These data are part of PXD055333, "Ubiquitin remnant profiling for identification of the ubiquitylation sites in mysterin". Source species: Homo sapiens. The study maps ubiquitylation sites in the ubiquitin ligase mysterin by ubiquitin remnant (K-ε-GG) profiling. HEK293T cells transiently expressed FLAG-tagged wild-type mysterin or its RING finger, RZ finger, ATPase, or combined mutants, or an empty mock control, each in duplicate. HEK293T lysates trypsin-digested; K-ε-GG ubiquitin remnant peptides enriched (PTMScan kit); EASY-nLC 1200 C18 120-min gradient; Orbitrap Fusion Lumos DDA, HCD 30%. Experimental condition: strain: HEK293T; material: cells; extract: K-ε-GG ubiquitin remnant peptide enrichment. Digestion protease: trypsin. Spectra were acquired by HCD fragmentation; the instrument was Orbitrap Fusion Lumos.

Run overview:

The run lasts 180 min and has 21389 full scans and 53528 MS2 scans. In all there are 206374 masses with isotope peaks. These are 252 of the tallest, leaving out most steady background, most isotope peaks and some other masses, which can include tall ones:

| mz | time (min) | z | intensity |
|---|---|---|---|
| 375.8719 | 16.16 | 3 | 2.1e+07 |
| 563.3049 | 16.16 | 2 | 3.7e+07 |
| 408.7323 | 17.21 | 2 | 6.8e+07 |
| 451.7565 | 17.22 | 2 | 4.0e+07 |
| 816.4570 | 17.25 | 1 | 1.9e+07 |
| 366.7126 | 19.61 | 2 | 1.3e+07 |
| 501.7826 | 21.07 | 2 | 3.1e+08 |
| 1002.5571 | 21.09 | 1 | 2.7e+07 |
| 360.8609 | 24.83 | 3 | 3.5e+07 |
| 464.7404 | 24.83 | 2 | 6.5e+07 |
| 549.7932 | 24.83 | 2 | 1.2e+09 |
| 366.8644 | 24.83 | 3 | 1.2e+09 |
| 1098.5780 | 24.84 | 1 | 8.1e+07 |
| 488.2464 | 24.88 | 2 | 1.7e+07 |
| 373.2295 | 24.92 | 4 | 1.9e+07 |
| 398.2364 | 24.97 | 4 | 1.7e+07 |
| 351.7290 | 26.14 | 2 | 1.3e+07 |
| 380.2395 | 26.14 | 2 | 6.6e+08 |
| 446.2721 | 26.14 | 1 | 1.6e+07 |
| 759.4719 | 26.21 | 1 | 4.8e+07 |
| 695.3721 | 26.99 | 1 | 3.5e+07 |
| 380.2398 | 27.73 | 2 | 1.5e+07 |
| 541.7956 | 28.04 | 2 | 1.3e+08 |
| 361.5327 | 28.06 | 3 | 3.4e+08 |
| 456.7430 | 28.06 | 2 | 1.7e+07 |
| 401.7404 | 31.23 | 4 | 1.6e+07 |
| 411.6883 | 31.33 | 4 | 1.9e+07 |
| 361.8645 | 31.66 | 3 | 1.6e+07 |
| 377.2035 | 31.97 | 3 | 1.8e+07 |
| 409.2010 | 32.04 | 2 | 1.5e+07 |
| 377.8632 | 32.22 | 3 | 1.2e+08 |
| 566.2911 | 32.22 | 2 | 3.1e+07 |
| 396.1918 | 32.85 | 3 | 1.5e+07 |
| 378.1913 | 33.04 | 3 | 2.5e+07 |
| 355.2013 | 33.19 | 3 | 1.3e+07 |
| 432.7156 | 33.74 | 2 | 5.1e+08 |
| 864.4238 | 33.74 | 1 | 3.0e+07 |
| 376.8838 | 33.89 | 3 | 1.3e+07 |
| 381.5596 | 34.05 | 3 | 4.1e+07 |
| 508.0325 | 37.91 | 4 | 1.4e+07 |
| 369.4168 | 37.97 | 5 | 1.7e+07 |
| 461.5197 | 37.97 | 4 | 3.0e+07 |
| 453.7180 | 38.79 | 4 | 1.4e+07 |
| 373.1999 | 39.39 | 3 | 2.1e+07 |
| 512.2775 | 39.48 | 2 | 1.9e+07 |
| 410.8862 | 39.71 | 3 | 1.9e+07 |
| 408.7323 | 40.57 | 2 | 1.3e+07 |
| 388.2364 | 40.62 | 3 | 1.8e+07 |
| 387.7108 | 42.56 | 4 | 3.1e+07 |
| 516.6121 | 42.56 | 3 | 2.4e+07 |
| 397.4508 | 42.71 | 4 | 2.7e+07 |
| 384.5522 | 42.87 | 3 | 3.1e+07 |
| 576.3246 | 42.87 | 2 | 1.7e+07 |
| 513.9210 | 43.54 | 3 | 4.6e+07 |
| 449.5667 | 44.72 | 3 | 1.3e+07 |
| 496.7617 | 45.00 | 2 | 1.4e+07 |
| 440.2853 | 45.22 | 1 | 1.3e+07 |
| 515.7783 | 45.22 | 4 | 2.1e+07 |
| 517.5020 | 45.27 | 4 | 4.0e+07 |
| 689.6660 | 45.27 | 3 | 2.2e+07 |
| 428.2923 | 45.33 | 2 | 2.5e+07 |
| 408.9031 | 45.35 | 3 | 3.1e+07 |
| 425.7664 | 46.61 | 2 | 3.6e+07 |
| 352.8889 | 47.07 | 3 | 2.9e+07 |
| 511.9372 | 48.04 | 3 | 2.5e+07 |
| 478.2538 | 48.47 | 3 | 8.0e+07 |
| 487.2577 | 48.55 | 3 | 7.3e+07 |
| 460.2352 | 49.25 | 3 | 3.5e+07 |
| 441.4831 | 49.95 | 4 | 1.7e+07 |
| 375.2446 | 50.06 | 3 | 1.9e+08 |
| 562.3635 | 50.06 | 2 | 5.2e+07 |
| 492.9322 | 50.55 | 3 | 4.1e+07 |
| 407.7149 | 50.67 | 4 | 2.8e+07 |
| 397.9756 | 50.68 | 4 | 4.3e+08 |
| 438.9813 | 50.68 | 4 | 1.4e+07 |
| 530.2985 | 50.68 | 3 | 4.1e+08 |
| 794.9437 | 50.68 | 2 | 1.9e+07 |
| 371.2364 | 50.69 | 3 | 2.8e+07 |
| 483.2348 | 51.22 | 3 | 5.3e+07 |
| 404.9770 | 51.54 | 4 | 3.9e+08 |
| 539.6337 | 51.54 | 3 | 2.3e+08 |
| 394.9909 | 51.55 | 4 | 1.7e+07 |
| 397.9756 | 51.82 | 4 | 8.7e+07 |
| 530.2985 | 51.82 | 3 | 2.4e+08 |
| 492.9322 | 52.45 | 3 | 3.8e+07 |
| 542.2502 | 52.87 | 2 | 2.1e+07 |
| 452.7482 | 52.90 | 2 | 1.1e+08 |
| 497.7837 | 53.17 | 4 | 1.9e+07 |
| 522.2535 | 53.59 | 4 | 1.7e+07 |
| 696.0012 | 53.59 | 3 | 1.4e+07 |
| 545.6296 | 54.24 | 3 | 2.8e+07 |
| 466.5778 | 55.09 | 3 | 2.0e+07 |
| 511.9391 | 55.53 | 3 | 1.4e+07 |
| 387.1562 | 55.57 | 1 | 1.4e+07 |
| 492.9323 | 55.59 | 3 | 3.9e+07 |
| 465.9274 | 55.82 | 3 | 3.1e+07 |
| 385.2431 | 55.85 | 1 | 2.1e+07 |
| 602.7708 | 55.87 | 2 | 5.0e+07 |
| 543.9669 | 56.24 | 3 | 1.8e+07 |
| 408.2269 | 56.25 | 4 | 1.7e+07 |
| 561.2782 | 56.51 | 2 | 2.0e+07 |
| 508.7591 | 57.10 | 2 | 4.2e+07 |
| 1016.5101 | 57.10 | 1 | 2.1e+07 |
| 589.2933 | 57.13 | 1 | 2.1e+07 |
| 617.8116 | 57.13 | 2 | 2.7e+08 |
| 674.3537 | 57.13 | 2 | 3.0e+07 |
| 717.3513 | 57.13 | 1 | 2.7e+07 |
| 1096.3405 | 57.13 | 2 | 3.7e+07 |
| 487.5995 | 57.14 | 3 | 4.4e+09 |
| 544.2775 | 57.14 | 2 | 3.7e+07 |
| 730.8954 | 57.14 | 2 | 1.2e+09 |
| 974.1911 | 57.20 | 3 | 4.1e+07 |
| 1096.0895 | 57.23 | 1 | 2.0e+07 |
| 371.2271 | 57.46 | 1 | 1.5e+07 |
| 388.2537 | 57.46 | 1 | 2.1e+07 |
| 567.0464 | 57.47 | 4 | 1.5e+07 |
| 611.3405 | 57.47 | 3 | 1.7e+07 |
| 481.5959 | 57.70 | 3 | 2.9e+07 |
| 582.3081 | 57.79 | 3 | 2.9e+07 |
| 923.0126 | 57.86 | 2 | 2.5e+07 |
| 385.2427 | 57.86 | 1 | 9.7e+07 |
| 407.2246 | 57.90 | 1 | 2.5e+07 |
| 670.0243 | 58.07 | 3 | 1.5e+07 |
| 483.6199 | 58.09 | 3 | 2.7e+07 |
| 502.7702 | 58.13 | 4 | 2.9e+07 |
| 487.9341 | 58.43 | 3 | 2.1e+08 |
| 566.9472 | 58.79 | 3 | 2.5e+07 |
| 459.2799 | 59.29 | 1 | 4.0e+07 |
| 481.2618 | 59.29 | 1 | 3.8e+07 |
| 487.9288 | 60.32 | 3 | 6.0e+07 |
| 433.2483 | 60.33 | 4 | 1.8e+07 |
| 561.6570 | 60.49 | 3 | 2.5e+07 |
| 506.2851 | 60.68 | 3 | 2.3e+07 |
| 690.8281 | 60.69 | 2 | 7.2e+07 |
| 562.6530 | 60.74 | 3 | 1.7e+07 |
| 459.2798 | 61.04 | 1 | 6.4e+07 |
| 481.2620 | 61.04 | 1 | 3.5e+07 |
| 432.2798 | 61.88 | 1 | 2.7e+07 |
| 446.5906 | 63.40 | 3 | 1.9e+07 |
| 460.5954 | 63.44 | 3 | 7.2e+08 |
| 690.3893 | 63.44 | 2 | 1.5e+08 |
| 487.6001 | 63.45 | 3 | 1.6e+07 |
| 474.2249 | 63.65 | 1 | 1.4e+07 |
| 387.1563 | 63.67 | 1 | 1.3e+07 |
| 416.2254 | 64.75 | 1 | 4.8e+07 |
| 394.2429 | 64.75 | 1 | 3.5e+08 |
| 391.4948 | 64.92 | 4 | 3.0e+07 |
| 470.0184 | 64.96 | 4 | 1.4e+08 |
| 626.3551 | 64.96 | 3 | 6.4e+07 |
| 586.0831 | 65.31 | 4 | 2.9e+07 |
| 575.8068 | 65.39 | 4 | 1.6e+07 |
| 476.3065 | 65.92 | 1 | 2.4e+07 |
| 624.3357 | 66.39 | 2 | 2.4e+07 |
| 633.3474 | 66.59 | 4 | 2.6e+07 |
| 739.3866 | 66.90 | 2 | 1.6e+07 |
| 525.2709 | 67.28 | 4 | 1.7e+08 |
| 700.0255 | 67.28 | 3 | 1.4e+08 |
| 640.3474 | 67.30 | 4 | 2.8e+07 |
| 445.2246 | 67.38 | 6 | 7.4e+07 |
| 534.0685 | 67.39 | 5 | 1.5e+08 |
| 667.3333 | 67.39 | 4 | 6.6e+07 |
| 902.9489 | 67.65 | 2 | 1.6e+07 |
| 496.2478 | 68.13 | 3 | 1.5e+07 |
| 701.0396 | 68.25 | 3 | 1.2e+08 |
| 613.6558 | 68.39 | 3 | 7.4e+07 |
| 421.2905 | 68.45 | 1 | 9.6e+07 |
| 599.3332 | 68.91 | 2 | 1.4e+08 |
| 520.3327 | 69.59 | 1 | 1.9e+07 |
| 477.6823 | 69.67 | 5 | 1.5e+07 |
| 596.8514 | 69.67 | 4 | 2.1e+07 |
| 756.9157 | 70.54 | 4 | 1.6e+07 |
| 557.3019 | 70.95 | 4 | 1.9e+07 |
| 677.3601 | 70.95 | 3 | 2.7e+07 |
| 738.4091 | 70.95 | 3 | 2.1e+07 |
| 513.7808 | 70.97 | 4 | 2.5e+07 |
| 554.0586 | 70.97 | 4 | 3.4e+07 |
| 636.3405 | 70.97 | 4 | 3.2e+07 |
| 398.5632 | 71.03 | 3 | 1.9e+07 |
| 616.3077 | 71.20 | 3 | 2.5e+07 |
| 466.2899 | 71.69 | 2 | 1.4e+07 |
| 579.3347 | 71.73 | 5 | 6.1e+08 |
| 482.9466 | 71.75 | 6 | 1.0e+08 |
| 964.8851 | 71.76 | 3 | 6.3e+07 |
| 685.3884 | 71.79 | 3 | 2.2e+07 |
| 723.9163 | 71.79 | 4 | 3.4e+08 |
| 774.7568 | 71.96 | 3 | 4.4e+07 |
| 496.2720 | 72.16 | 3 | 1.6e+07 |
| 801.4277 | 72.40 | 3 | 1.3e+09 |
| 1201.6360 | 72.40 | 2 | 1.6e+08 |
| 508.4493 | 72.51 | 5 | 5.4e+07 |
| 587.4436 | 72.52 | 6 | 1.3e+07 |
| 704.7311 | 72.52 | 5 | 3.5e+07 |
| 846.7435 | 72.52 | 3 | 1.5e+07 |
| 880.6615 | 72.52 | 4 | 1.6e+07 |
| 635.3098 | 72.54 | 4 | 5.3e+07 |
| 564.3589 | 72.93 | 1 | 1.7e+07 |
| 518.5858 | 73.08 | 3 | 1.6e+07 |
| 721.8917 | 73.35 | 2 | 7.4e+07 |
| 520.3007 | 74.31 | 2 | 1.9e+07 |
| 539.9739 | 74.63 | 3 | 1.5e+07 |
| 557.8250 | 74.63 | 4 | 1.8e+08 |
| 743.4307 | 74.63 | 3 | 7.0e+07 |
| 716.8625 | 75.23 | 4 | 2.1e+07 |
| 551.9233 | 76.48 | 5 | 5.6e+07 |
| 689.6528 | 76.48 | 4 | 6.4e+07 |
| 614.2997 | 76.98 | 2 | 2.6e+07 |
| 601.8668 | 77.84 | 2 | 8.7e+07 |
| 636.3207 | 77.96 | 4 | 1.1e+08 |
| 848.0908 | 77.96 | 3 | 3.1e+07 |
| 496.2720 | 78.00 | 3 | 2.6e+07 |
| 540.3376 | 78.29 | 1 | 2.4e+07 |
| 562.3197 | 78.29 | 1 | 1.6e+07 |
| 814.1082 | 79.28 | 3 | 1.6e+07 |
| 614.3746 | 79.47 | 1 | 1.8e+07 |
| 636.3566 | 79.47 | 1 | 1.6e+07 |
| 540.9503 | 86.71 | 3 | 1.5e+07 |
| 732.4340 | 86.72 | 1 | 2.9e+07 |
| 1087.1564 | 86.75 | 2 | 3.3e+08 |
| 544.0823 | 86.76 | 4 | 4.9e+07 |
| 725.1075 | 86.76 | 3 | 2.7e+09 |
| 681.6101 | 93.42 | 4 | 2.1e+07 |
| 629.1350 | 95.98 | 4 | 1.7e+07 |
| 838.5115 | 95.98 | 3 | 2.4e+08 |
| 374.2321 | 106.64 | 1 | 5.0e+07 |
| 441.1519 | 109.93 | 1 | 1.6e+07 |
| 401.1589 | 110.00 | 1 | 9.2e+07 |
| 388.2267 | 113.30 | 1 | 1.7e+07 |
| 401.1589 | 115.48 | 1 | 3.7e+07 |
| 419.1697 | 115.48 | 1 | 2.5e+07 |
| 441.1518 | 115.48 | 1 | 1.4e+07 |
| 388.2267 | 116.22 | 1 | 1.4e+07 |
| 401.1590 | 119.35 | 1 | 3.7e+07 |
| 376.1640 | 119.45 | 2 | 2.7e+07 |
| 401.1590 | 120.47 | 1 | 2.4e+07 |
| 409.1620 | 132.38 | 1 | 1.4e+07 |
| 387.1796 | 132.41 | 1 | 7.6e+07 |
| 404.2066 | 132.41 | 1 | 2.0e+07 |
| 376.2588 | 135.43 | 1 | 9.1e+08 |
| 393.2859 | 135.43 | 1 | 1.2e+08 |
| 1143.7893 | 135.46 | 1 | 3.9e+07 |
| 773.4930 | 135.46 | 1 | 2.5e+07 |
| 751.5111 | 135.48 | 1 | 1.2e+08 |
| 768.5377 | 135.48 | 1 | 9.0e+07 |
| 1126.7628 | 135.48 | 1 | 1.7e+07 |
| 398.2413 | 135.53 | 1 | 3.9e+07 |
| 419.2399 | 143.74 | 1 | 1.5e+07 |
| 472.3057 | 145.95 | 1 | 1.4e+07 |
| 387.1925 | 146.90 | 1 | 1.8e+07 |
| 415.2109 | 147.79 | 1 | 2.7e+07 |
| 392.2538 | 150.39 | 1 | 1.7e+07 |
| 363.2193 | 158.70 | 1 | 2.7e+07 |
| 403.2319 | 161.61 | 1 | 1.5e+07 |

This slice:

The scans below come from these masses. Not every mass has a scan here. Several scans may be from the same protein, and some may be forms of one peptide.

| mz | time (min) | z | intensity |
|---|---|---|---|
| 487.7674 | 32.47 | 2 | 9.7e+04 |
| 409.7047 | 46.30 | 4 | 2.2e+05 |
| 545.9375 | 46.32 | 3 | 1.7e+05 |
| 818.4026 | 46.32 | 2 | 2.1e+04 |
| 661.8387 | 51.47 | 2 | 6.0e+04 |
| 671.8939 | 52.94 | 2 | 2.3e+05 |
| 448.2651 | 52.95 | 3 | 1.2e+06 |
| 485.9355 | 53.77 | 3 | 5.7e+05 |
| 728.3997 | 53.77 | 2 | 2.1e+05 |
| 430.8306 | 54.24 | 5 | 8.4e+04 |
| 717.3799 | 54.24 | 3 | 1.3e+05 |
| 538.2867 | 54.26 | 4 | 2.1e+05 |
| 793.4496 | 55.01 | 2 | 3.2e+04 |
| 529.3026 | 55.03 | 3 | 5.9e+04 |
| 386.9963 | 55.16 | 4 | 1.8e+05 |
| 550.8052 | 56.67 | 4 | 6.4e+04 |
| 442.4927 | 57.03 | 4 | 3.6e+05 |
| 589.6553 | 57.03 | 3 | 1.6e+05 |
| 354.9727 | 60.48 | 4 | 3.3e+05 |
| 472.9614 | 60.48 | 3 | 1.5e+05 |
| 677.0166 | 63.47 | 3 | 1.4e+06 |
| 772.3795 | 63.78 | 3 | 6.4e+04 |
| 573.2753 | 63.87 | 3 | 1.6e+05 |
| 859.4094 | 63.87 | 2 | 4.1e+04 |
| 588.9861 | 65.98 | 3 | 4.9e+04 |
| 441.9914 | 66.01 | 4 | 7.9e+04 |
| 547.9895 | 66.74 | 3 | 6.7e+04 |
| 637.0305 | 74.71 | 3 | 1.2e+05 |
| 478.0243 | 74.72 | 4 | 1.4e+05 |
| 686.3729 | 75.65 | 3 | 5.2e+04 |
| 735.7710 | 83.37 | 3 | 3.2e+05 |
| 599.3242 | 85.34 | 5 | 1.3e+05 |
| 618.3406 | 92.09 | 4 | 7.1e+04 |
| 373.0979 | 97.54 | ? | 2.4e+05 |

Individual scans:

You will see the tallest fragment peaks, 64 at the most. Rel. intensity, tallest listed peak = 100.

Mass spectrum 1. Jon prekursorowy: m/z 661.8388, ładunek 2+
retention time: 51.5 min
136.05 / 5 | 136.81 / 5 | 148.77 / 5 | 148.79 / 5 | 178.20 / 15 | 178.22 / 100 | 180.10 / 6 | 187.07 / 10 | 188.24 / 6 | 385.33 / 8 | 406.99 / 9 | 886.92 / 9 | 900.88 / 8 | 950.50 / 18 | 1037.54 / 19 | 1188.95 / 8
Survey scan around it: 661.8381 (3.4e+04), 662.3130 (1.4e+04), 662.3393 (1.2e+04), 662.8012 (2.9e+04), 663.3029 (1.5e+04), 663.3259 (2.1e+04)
Ranked matches:
* GEVSGLTK[+114.0429]DFR (good, 90%)
From: Threonylcarbamoyladenosine tRNA methylthiotransferase (CDKAL1, Q5VV42)
Matched peaks: [(187.07, "b2"), (950.50, "y7"), (1037.54, "y8")]

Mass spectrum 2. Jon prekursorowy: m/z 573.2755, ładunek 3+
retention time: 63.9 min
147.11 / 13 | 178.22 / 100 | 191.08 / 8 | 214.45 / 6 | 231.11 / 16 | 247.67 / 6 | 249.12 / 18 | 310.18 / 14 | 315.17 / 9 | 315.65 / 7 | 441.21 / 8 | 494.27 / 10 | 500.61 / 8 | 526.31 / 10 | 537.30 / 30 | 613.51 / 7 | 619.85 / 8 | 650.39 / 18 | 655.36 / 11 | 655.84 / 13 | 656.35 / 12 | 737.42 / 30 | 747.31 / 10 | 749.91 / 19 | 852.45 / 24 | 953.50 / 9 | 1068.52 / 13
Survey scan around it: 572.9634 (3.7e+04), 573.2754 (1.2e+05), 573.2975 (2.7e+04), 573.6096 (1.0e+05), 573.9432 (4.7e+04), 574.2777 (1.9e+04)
Ranked matches:
* EFMK[+114.0429]DTDSINLYK (firm, 99%)
From: Exportin-1 (XPO1, O14980)
Matched peaks: [(147.11, "y1"), (249.12, "a2"), (310.18, "y2"), (315.17, "SIN internal"), (537.30, "y4"), (650.39, "y5"), (655.84, "y10++"), (737.42, "y6"), (747.31, "b5-H2O"), (852.45, "y7"), (953.50, "y8"), (1068.52, "y9")]

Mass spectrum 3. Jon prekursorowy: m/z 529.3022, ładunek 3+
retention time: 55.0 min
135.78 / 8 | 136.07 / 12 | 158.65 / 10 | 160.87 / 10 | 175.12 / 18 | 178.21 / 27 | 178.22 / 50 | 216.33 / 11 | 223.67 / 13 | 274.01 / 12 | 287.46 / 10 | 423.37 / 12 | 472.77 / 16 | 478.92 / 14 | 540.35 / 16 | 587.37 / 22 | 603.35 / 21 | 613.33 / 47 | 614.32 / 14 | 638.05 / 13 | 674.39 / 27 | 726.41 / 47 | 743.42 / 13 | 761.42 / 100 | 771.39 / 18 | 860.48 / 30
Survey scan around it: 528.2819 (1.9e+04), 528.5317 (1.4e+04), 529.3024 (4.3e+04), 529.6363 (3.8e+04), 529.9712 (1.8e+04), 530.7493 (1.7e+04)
Ranked matches:
* GEK[+114.0429]ALLVSANQTLK (good, 90%)
From: Ubiquitin carboxyl-terminal hydrolase 48 (USP48, Q86UV5)
Matched peaks: [(540.35, "K[+114.0429]ALL internal"), (603.35, "y5"), (613.33, "b5"), (674.39, "y6"), (726.41, "b6"), (743.42, "y7-H2O"), (761.42, "y7"), (860.48, "y8")]

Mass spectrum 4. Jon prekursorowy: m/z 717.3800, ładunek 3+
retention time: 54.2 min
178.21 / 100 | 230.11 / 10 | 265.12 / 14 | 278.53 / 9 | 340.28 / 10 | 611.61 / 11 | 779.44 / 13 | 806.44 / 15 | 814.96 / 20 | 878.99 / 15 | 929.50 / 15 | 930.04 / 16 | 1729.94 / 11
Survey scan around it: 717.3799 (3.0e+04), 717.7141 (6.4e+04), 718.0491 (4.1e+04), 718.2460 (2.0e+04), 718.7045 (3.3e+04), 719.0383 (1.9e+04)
Ranked matches:
* EYTQATIYVHKVVDNK[+114.0429]K (speculative, 35%)
* EYTQATIYVHK[+114.0429]VVDNKK (speculative, 30%)
* EYTQATIYVHKVVDNKK[+114.0429] (speculative, 20%)
The doubt is over which residue is modified.
From: Ubiquitin carboxyl-terminal hydrolase 48 (USP48, Q86UV5)
Matched peaks, assuming the first: [(265.12, "a2"), (779.44, "y12++"), (806.44, "y13-NH3++"), (814.96, "y13++"), (878.99, "y14++"), (929.50, "y15++")]

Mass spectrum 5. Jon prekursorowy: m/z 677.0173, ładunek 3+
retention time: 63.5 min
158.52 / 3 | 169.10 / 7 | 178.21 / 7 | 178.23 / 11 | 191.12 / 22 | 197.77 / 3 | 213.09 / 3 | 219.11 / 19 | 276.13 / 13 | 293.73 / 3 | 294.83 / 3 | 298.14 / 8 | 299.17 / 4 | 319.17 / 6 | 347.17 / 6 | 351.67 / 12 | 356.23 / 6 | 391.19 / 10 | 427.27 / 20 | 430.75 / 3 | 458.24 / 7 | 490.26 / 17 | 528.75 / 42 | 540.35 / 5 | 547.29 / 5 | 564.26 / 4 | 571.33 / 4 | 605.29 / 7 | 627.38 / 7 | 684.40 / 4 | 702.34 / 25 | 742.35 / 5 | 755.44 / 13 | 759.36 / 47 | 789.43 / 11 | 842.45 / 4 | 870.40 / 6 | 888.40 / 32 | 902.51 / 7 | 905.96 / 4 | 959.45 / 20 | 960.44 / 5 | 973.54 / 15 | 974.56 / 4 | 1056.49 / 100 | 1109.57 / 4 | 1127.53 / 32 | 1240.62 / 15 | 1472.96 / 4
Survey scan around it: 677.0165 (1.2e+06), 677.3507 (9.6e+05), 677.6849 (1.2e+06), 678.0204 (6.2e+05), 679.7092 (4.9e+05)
Ranked matches:
* FAGASIK[+114.0429]IAPAEGPDVSER (firm, 99%)
From: Insulin-like growth factor 2 mRNA-binding protein 2 (IGF2BP2, Q9Y6M1)
Matched peaks: [(169.10, "AP internal"), (191.12, "a2"), (213.09, "PD internal"), (219.11, "b2"), (276.13, "b3"), (298.14, "PAE internal"), (319.17, "a4"), (347.17, "b4"), (351.67, "y6++"), (356.23, "IK[+114.0429] internal"), (391.19, "y3"), (427.27, "K[+114.0429]IA internal"), (490.26, "y4"), (528.75, "y10++"), (540.35, "IK[+114.0429]IA internal"), (547.29, "b6"), (605.29, "y5"), (702.34, "y6"), (759.36, "y7"), (789.43, "b7"), (870.40, "y8-H2O"), (888.40, "y8"), (902.51, "b8"), (905.96, "y17++"), (959.45, "y9"), (973.54, "b9"), (1056.49, "y10"), (1127.53, "y11"), (1240.62, "y12")]

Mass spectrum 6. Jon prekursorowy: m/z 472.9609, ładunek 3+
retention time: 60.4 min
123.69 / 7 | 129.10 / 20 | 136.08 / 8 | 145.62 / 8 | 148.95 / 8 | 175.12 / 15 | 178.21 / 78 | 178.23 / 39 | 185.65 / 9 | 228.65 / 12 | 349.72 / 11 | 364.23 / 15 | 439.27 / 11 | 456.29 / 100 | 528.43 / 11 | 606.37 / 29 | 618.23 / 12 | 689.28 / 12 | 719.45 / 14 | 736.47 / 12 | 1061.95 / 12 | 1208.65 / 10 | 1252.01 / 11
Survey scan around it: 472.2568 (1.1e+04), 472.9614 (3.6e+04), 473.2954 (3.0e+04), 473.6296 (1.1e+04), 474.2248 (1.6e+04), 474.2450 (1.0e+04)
Ranked matches:
* LIHLEIK[+114.0429]PAIR (firm, 99%)
From: Dual specificity mitogen-activated protein kinase kinase 2 (MAP2K2, P36507) (or a close relative)
Matched peaks: [(175.12, "y1"), (228.65, "y4++"), (349.72, "y5++"), (364.23, "b3"), (439.27, "y4-NH3"), (456.29, "y4"), (606.37, "b5"), (719.45, "b6")]

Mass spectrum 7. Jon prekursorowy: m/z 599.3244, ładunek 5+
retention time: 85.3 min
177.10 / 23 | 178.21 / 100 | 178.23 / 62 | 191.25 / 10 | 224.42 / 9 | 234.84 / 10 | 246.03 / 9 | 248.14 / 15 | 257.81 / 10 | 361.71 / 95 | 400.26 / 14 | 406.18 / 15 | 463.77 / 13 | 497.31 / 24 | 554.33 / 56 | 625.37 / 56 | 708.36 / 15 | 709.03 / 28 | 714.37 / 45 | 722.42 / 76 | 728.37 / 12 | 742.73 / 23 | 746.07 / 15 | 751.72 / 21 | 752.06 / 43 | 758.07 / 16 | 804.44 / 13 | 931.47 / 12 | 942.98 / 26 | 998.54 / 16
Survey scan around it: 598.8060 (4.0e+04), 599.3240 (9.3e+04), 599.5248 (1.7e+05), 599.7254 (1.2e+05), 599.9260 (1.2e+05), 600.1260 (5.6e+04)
Ranked matches:
* QFFLQFHFKMEKPPAPPSLPAGPPGVK (tentative, 60%)
From: Splicing factor 3A subunit 2 (SF3A2, Q15428), if the peptide is right
Matched peaks: [(248.14, "a2"), (361.71, "y8++"), (400.26, "y4"), (406.18, "b3-NH3"), (497.31, "y5"), (554.33, "y6"), (625.37, "y7"), (722.42, "y8")]

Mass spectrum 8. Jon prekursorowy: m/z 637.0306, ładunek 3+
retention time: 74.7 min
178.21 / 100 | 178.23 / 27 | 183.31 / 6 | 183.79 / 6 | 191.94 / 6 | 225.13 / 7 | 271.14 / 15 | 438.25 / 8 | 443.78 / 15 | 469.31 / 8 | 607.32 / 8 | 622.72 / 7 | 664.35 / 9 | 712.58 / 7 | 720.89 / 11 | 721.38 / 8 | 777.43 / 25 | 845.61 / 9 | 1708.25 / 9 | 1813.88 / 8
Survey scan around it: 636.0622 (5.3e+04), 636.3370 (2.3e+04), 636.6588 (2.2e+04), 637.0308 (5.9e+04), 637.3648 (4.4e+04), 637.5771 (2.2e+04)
Ranked matches:
* LK[+114.0429]LLNPDDLREEIVK (good, 90%)
From: Ankyrin repeat and LEM domain-containing protein 2 (ANKLE2, Q86XL3)
Matched peaks: [(443.78, "y7++"), (469.31, "b3"), (607.32, "y10++"), (664.35, "y11++"), (720.89, "y12++"), (777.43, "y13++")]

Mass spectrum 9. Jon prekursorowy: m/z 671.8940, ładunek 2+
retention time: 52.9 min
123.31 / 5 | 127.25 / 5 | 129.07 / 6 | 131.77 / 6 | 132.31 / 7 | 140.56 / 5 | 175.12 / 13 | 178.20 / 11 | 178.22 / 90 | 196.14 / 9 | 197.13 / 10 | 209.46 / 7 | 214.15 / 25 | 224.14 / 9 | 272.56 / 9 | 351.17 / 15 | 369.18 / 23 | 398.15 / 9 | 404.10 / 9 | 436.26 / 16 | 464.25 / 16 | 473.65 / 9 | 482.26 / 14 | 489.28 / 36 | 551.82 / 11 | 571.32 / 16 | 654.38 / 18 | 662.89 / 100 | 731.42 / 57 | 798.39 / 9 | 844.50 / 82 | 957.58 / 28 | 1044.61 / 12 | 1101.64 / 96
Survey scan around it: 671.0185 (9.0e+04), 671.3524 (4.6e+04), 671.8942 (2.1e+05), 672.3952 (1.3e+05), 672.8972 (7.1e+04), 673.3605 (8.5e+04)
Ranked matches:
* QLGSILK[+114.0429]TNVR (firm, 99%)
From: Exportin-1 (XPO1, O14980)
Matched peaks: [(175.12, "y1"), (214.15, "a2"), (224.14, "b2-H2O"), (369.18, "b4-NH3"), (482.26, "b5-NH3"), (489.28, "y4"), (662.89, "precursor-H2O++"), (731.42, "y5"), (844.50, "y6"), (957.58, "y7"), (1044.61, "y8"), (1101.64, "y9")]

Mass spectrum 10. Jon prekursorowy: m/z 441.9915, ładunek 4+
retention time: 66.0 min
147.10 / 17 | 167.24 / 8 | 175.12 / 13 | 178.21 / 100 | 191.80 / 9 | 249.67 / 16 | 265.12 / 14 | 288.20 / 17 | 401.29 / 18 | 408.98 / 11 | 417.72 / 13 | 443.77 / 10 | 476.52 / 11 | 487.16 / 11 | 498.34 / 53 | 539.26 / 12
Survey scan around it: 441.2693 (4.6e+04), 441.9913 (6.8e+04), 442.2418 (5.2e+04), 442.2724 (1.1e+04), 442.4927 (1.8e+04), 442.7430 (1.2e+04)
Ranked matches:
* EYLK[+114.0429]GHYYVPLLR (good, 90%)
From: Ankyrin repeat and LEM domain-containing protein 2 (ANKLE2, Q86XL3)
Matched peaks: [(175.12, "y1"), (249.67, "y4++"), (265.12, "a2"), (288.20, "y2"), (401.29, "y3"), (498.34, "y4")]

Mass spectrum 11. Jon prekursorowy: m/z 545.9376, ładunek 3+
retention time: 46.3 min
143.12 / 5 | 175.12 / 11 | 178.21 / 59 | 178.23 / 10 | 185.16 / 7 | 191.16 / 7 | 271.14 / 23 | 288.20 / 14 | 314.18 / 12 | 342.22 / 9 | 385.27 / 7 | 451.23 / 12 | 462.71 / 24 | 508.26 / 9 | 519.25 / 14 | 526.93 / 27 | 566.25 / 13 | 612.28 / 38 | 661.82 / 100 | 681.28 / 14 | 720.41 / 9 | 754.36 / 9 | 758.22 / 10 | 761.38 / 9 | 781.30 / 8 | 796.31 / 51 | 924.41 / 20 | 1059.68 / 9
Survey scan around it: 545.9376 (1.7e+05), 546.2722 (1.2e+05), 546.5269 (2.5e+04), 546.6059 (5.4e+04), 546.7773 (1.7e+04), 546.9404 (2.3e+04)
Ranked matches:
* AK[+114.0429]VGELKDDDFER (firm, 99%)
From: Dual specificity mitogen-activated protein kinase kinase 2 (MAP2K2, P36507)
Matched peaks: [(175.12, "y1"), (314.18, "b2"), (342.22, "K[+114.0429]V internal"), (451.23, "y3"), (462.71, "y7++"), (519.25, "y8++"), (566.25, "y4"), (612.28, "y10++"), (661.82, "y11++"), (681.28, "y5"), (796.31, "y6"), (924.41, "y7")]

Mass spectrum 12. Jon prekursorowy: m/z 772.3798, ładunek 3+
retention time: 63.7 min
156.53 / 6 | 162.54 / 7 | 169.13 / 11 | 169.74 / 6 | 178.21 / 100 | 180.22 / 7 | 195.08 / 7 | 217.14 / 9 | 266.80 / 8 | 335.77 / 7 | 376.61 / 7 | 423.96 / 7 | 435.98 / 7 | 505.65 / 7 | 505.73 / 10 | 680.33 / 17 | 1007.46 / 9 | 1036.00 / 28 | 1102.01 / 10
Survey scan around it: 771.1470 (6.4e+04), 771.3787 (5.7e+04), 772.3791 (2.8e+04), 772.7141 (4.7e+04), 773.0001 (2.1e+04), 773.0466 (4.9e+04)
Ranked matches:
* IMTEK[+114.0429]LHNQVNGTEWSWK (tentative, 55%)
From: Exportin-1 (XPO1, O14980), if the peptide is right
Matched peaks: [(217.14, "a2"), (1007.46, "y8"), (1036.00, "y16++")]

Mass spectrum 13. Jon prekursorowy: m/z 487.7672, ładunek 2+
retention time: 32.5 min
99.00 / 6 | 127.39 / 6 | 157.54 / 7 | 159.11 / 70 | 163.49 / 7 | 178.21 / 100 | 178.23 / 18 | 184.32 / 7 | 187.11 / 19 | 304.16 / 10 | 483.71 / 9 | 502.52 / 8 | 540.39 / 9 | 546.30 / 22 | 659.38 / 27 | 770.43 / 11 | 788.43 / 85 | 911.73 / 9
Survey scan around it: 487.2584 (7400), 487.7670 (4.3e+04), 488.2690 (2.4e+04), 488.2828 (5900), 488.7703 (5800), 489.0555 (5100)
Ranked matches:
* SVELK[+114.0429]ER (firm, 99%)
From: Ankyrin repeat and LEM domain-containing protein 2 (ANKLE2, Q86XL3)
Matched peaks: [(159.11, "a2"), (187.11, "b2"), (304.16, "y2"), (546.30, "y3"), (659.38, "y4"), (770.43, "y5-H2O"), (788.43, "y5")]

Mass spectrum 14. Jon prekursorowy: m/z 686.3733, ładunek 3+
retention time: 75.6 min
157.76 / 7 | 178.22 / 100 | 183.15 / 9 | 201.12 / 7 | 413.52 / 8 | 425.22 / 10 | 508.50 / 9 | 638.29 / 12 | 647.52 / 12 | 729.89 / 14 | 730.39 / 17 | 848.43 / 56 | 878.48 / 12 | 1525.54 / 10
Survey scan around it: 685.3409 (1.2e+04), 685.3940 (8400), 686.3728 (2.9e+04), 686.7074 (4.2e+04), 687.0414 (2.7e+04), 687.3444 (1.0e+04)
Ranked matches:
* TSLPLSPVK[+114.0429]TAPLFSNDR (tentative, 60%)
From: Ankyrin repeat and LEM domain-containing protein 2 (ANKLE2, Q86XL3), if the peptide is right
Matched peaks: [(638.29, "y5"), (729.89, "y12++"), (730.39, "y12++ M+1"), (848.43, "y7"), (878.48, "y15++")]

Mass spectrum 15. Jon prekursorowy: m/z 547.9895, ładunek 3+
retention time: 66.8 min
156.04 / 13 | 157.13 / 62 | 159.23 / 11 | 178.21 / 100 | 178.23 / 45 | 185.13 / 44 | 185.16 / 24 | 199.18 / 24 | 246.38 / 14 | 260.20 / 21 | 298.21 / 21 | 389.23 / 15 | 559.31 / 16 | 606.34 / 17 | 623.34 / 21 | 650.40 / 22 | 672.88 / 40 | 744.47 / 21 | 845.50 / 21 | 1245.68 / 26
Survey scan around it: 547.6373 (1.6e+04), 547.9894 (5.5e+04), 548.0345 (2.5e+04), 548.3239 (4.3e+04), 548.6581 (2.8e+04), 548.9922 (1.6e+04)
Ranked matches:
* ALLVSANQTLK[+114.0429]ELK (firm, 99%)
From: Ubiquitin carboxyl-terminal hydrolase 48 (USP48, Q86UV5)
Matched peaks: [(157.13, "a2"), (185.13, "b2"), (260.20, "y2"), (298.21, "b3"), (389.23, "y3"), (623.34, "y10++"), (672.88, "y11++"), (744.47, "y5"), (845.50, "y6"), (1245.68, "y10")]

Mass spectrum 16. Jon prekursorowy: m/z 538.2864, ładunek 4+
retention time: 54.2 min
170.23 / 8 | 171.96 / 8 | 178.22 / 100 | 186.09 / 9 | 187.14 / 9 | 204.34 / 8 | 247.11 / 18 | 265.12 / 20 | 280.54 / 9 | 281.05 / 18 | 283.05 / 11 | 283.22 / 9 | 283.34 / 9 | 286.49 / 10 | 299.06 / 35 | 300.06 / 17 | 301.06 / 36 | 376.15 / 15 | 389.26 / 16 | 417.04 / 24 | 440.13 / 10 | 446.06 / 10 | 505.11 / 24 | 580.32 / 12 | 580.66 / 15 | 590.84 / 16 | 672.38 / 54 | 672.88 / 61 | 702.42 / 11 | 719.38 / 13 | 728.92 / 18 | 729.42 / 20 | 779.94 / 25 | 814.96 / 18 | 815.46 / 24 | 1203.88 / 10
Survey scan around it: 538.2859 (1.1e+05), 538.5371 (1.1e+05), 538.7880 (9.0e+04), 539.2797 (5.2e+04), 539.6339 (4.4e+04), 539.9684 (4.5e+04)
Ranked matches:
* EYTQATIYVHK[+114.0429]VVDNKK (good, 85%)
From: Ubiquitin carboxyl-terminal hydrolase 48 (USP48, Q86UV5)
Matched peaks: [(265.12, "a2"), (376.15, "b3-H2O"), (389.26, "y3"), (590.84, "y9++"), (672.38, "y10++"), (672.88, "y10++ M+1"), (702.42, "y6"), (728.92, "y11++"), (729.42, "y11++ M+1"), (814.96, "y13++"), (815.46, "y13++ M+1")]

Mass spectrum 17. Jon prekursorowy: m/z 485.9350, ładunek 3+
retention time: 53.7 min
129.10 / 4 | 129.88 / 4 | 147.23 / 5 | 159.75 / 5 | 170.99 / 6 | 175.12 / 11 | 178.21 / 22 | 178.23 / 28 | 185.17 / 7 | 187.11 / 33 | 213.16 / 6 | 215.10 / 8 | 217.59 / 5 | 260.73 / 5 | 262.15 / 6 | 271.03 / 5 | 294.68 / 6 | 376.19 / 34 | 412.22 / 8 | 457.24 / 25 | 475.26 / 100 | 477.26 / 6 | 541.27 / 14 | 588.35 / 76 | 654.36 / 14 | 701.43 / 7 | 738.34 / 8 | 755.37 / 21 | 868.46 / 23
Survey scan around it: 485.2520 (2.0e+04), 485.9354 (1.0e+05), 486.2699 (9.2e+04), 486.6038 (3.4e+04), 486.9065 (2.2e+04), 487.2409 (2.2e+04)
Ranked matches:
* DVK[+114.0429]PSNILVNSR (firm, 99%)
From: Dual specificity mitogen-activated protein kinase kinase 2 (MAP2K2, P36507) (or a close relative)
Matched peaks: [(175.12, "y1"), (187.11, "a2"), (215.10, "b2"), (262.15, "y2"), (294.68, "y5++"), (376.19, "y3"), (412.22, "PSNI internal"), (457.24, "b3"), (475.26, "y4"), (541.27, "K[+114.0429]PSN internal"), (588.35, "y5"), (701.43, "y6"), (738.34, "b6-NH3"), (755.37, "b6"), (868.46, "b7")]

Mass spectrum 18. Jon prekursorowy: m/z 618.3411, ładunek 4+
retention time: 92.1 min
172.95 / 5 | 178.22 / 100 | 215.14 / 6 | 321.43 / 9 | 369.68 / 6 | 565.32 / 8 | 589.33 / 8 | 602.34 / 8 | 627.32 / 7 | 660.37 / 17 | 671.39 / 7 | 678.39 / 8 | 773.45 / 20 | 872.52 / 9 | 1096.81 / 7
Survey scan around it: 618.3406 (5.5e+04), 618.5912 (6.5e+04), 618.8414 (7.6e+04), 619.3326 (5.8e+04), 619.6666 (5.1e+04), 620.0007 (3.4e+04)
Ranked matches:
* ELAKVEEEIQTLSQVLAAK[+114.0429]EK (tentative, 60%)
From: Tumor protein D52 (TPD52, P55327), if the peptide is right
Matched peaks: [(215.14, "a2"), (589.33, "y4"), (627.32, "b11-NH3++"), (660.37, "y5"), (773.45, "y6"), (872.52, "y7")]

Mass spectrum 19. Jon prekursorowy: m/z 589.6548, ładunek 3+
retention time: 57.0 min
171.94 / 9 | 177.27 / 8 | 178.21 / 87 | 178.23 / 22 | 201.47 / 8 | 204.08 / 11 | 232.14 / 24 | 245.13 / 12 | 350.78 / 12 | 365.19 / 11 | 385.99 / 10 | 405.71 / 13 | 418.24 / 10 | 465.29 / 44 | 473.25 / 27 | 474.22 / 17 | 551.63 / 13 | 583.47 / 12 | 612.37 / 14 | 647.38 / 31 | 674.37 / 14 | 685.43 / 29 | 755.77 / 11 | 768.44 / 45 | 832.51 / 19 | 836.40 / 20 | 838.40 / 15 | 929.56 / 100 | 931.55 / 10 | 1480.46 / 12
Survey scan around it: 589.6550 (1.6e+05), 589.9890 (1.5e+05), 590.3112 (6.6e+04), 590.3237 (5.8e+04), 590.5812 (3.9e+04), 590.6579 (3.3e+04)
Ranked matches:
* AC[+57.0215]K[+114.0429]AVGHPFVIQLGR (good, 90%)
From: Exportin-1 (XPO1, O14980)
Matched peaks: [(204.08, "a2"), (232.14, "y2"), (245.13, "PF internal"), (365.19, "AVGH internal"), (465.29, "y8++"), (474.22, "b3"), (647.38, "y12++"), (685.43, "y6"), (768.44, "y13++"), (832.51, "y7"), (838.40, "b7"), (929.56, "y8")]

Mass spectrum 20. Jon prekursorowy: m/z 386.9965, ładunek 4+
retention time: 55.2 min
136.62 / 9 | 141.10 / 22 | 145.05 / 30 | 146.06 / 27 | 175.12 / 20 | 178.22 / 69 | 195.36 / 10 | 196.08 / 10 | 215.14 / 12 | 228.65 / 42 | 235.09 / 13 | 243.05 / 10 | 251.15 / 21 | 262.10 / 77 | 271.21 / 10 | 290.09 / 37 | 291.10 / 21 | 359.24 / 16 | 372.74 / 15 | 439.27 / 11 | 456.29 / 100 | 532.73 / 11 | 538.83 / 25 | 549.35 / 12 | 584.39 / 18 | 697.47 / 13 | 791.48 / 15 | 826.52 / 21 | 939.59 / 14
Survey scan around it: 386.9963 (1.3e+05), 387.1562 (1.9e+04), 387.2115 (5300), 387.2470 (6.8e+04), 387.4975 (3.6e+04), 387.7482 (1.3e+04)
Relative to scan 6, the neutral mass is about 128.10 Da heavier. Recurring here: that scan's y1, y4 and y4++.
Ranked matches:
* K[+114.0429]LIHLEIKPAIR (firm, 99%)
From: Dual specificity mitogen-activated protein kinase kinase 2 (MAP2K2, P36507) (or a close relative)
Matched peaks: [(175.12, "y1"), (228.65, "y4++"), (359.24, "y3"), (439.27, "y4-NH3"), (456.29, "y4"), (538.83, "y9++"), (584.39, "y5"), (697.47, "y6"), (826.52, "y7"), (939.59, "y8")]

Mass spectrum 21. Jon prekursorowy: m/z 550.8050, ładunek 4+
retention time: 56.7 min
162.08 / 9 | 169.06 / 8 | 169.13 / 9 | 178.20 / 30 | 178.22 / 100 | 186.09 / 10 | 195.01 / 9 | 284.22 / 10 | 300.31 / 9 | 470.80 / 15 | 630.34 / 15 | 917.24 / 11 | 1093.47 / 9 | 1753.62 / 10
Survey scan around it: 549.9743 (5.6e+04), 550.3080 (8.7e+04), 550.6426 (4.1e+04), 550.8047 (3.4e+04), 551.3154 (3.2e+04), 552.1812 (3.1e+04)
Ranked matches:
* GQPVSDAK[+114.0429]VYTPSISKPLAK (tentative, 55%)
From: Threonylcarbamoyladenosine tRNA methylthiotransferase (CDKAL1, Q5VV42), if the peptide is right
Matched peaks: [(169.06, "b2-NH3"), (186.09, "b2"), (470.80, "y9++")]

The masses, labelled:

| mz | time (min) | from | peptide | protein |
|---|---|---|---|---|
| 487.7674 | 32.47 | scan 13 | SVELK[+114.0429]ER | ANKLE2 |
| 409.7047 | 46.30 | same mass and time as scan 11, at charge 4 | AK[+114.0429]VGELKDDDFER | MAP2K2 |
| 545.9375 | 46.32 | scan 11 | AK[+114.0429]VGELKDDDFER | MAP2K2 |
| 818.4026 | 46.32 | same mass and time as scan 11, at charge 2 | AK[+114.0429]VGELKDDDFER | MAP2K2 |
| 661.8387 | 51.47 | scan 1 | GEVSGLTK[+114.0429]DFR | CDKAL1 |
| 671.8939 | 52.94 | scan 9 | QLGSILK[+114.0429]TNVR | XPO1 |
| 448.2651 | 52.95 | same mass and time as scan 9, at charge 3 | QLGSILK[+114.0429]TNVR | XPO1 |
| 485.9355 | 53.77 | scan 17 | DVK[+114.0429]PSNILVNSR | MAP2K2 (or a close relative) |
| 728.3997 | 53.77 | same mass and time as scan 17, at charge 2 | DVK[+114.0429]PSNILVNSR | MAP2K2 (or a close relative) |
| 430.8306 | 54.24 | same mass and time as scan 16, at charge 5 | EYTQATIYVHK[+114.0429]VVDNKK | USP48 |
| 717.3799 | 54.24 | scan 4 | EYTQATIYVHKVVDNK[+114.0429]K (site uncertain) | USP48 |
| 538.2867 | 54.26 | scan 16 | EYTQATIYVHK[+114.0429]VVDNKK | USP48 |
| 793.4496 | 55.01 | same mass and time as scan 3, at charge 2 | GEK[+114.0429]ALLVSANQTLK | USP48 |
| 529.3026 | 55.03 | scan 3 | GEK[+114.0429]ALLVSANQTLK | USP48 |
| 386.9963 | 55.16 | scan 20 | K[+114.0429]LIHLEIKPAIR | MAP2K2 (or a close relative) |
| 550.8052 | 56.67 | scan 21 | GQPVSDAK[+114.0429]VYTPSISKPLAK (uncertain) | CDKAL1, if the peptide is right |
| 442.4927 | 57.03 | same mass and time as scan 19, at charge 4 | AC[+57.0215]K[+114.0429]AVGHPFVIQLGR | XPO1 |
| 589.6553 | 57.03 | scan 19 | AC[+57.0215]K[+114.0429]AVGHPFVIQLGR | XPO1 |
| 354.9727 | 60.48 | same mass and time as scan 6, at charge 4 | LIHLEIK[+114.0429]PAIR | MAP2K2 (or a close relative) |
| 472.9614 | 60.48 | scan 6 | LIHLEIK[+114.0429]PAIR | MAP2K2 (or a close relative) |
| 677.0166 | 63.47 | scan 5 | FAGASIK[+114.0429]IAPAEGPDVSER | IGF2BP2 |
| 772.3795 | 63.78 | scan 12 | IMTEK[+114.0429]LHNQVNGTEWSWK (uncertain) | XPO1, if the peptide is right |
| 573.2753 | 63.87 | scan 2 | EFMK[+114.0429]DTDSINLYK | XPO1 |
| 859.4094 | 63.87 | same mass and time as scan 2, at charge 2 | EFMK[+114.0429]DTDSINLYK | XPO1 |
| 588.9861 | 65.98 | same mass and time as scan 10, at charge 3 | EYLK[+114.0429]GHYYVPLLR | ANKLE2 |
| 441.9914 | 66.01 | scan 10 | EYLK[+114.0429]GHYYVPLLR | ANKLE2 |
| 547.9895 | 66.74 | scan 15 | ALLVSANQTLK[+114.0429]ELK | USP48 |
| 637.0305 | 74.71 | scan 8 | LK[+114.0429]LLNPDDLREEIVK | ANKLE2 |
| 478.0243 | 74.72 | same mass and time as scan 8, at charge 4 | LK[+114.0429]LLNPDDLREEIVK | ANKLE2 |
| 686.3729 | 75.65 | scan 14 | TSLPLSPVK[+114.0429]TAPLFSNDR (uncertain) | ANKLE2, if the peptide is right |
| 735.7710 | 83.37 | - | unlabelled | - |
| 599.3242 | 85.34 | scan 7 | QFFLQFHFKMEKPPAPPSLPAGPPGVK (uncertain) | SF3A2, if the peptide is right |
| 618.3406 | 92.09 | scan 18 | ELAKVEEEIQTLSQVLAAK[+114.0429]EK (uncertain) | TPD52, if the peptide is right |
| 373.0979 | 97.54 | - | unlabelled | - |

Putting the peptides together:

- Scans 2, 9 and 19: 3 peptides of Exportin-1 (XPO1, O14980). These scans cover residues 443-455 and 687-712 of its 1071 residues. Scan 12 may belong here too.
- Scans 3, 4, 15 and 16: 3 peptides of Ubiquitin carboxyl-terminal hydrolase 48 (USP48, Q86UV5). These scans cover residues 858-874 and 943-959 of its 1035 residues.
- Scans 6, 11, 17 and 20: 4 peptides of Dual specificity mitogen-activated protein kinase kinase 2 (MAP2K2, P36507). These scans cover residues 62-74, 101-112 and 194-205 of its 400 residues. 3 of the peptides could also come from a close relative.
- Scans 8, 10 and 13: 3 peptides of Ankyrin repeat and LEM domain-containing protein 2 (ANKLE2, Q86XL3). These scans cover residues 72-86, 461-467 and 470-482 of its 938 residues. Scan 14 may belong here too.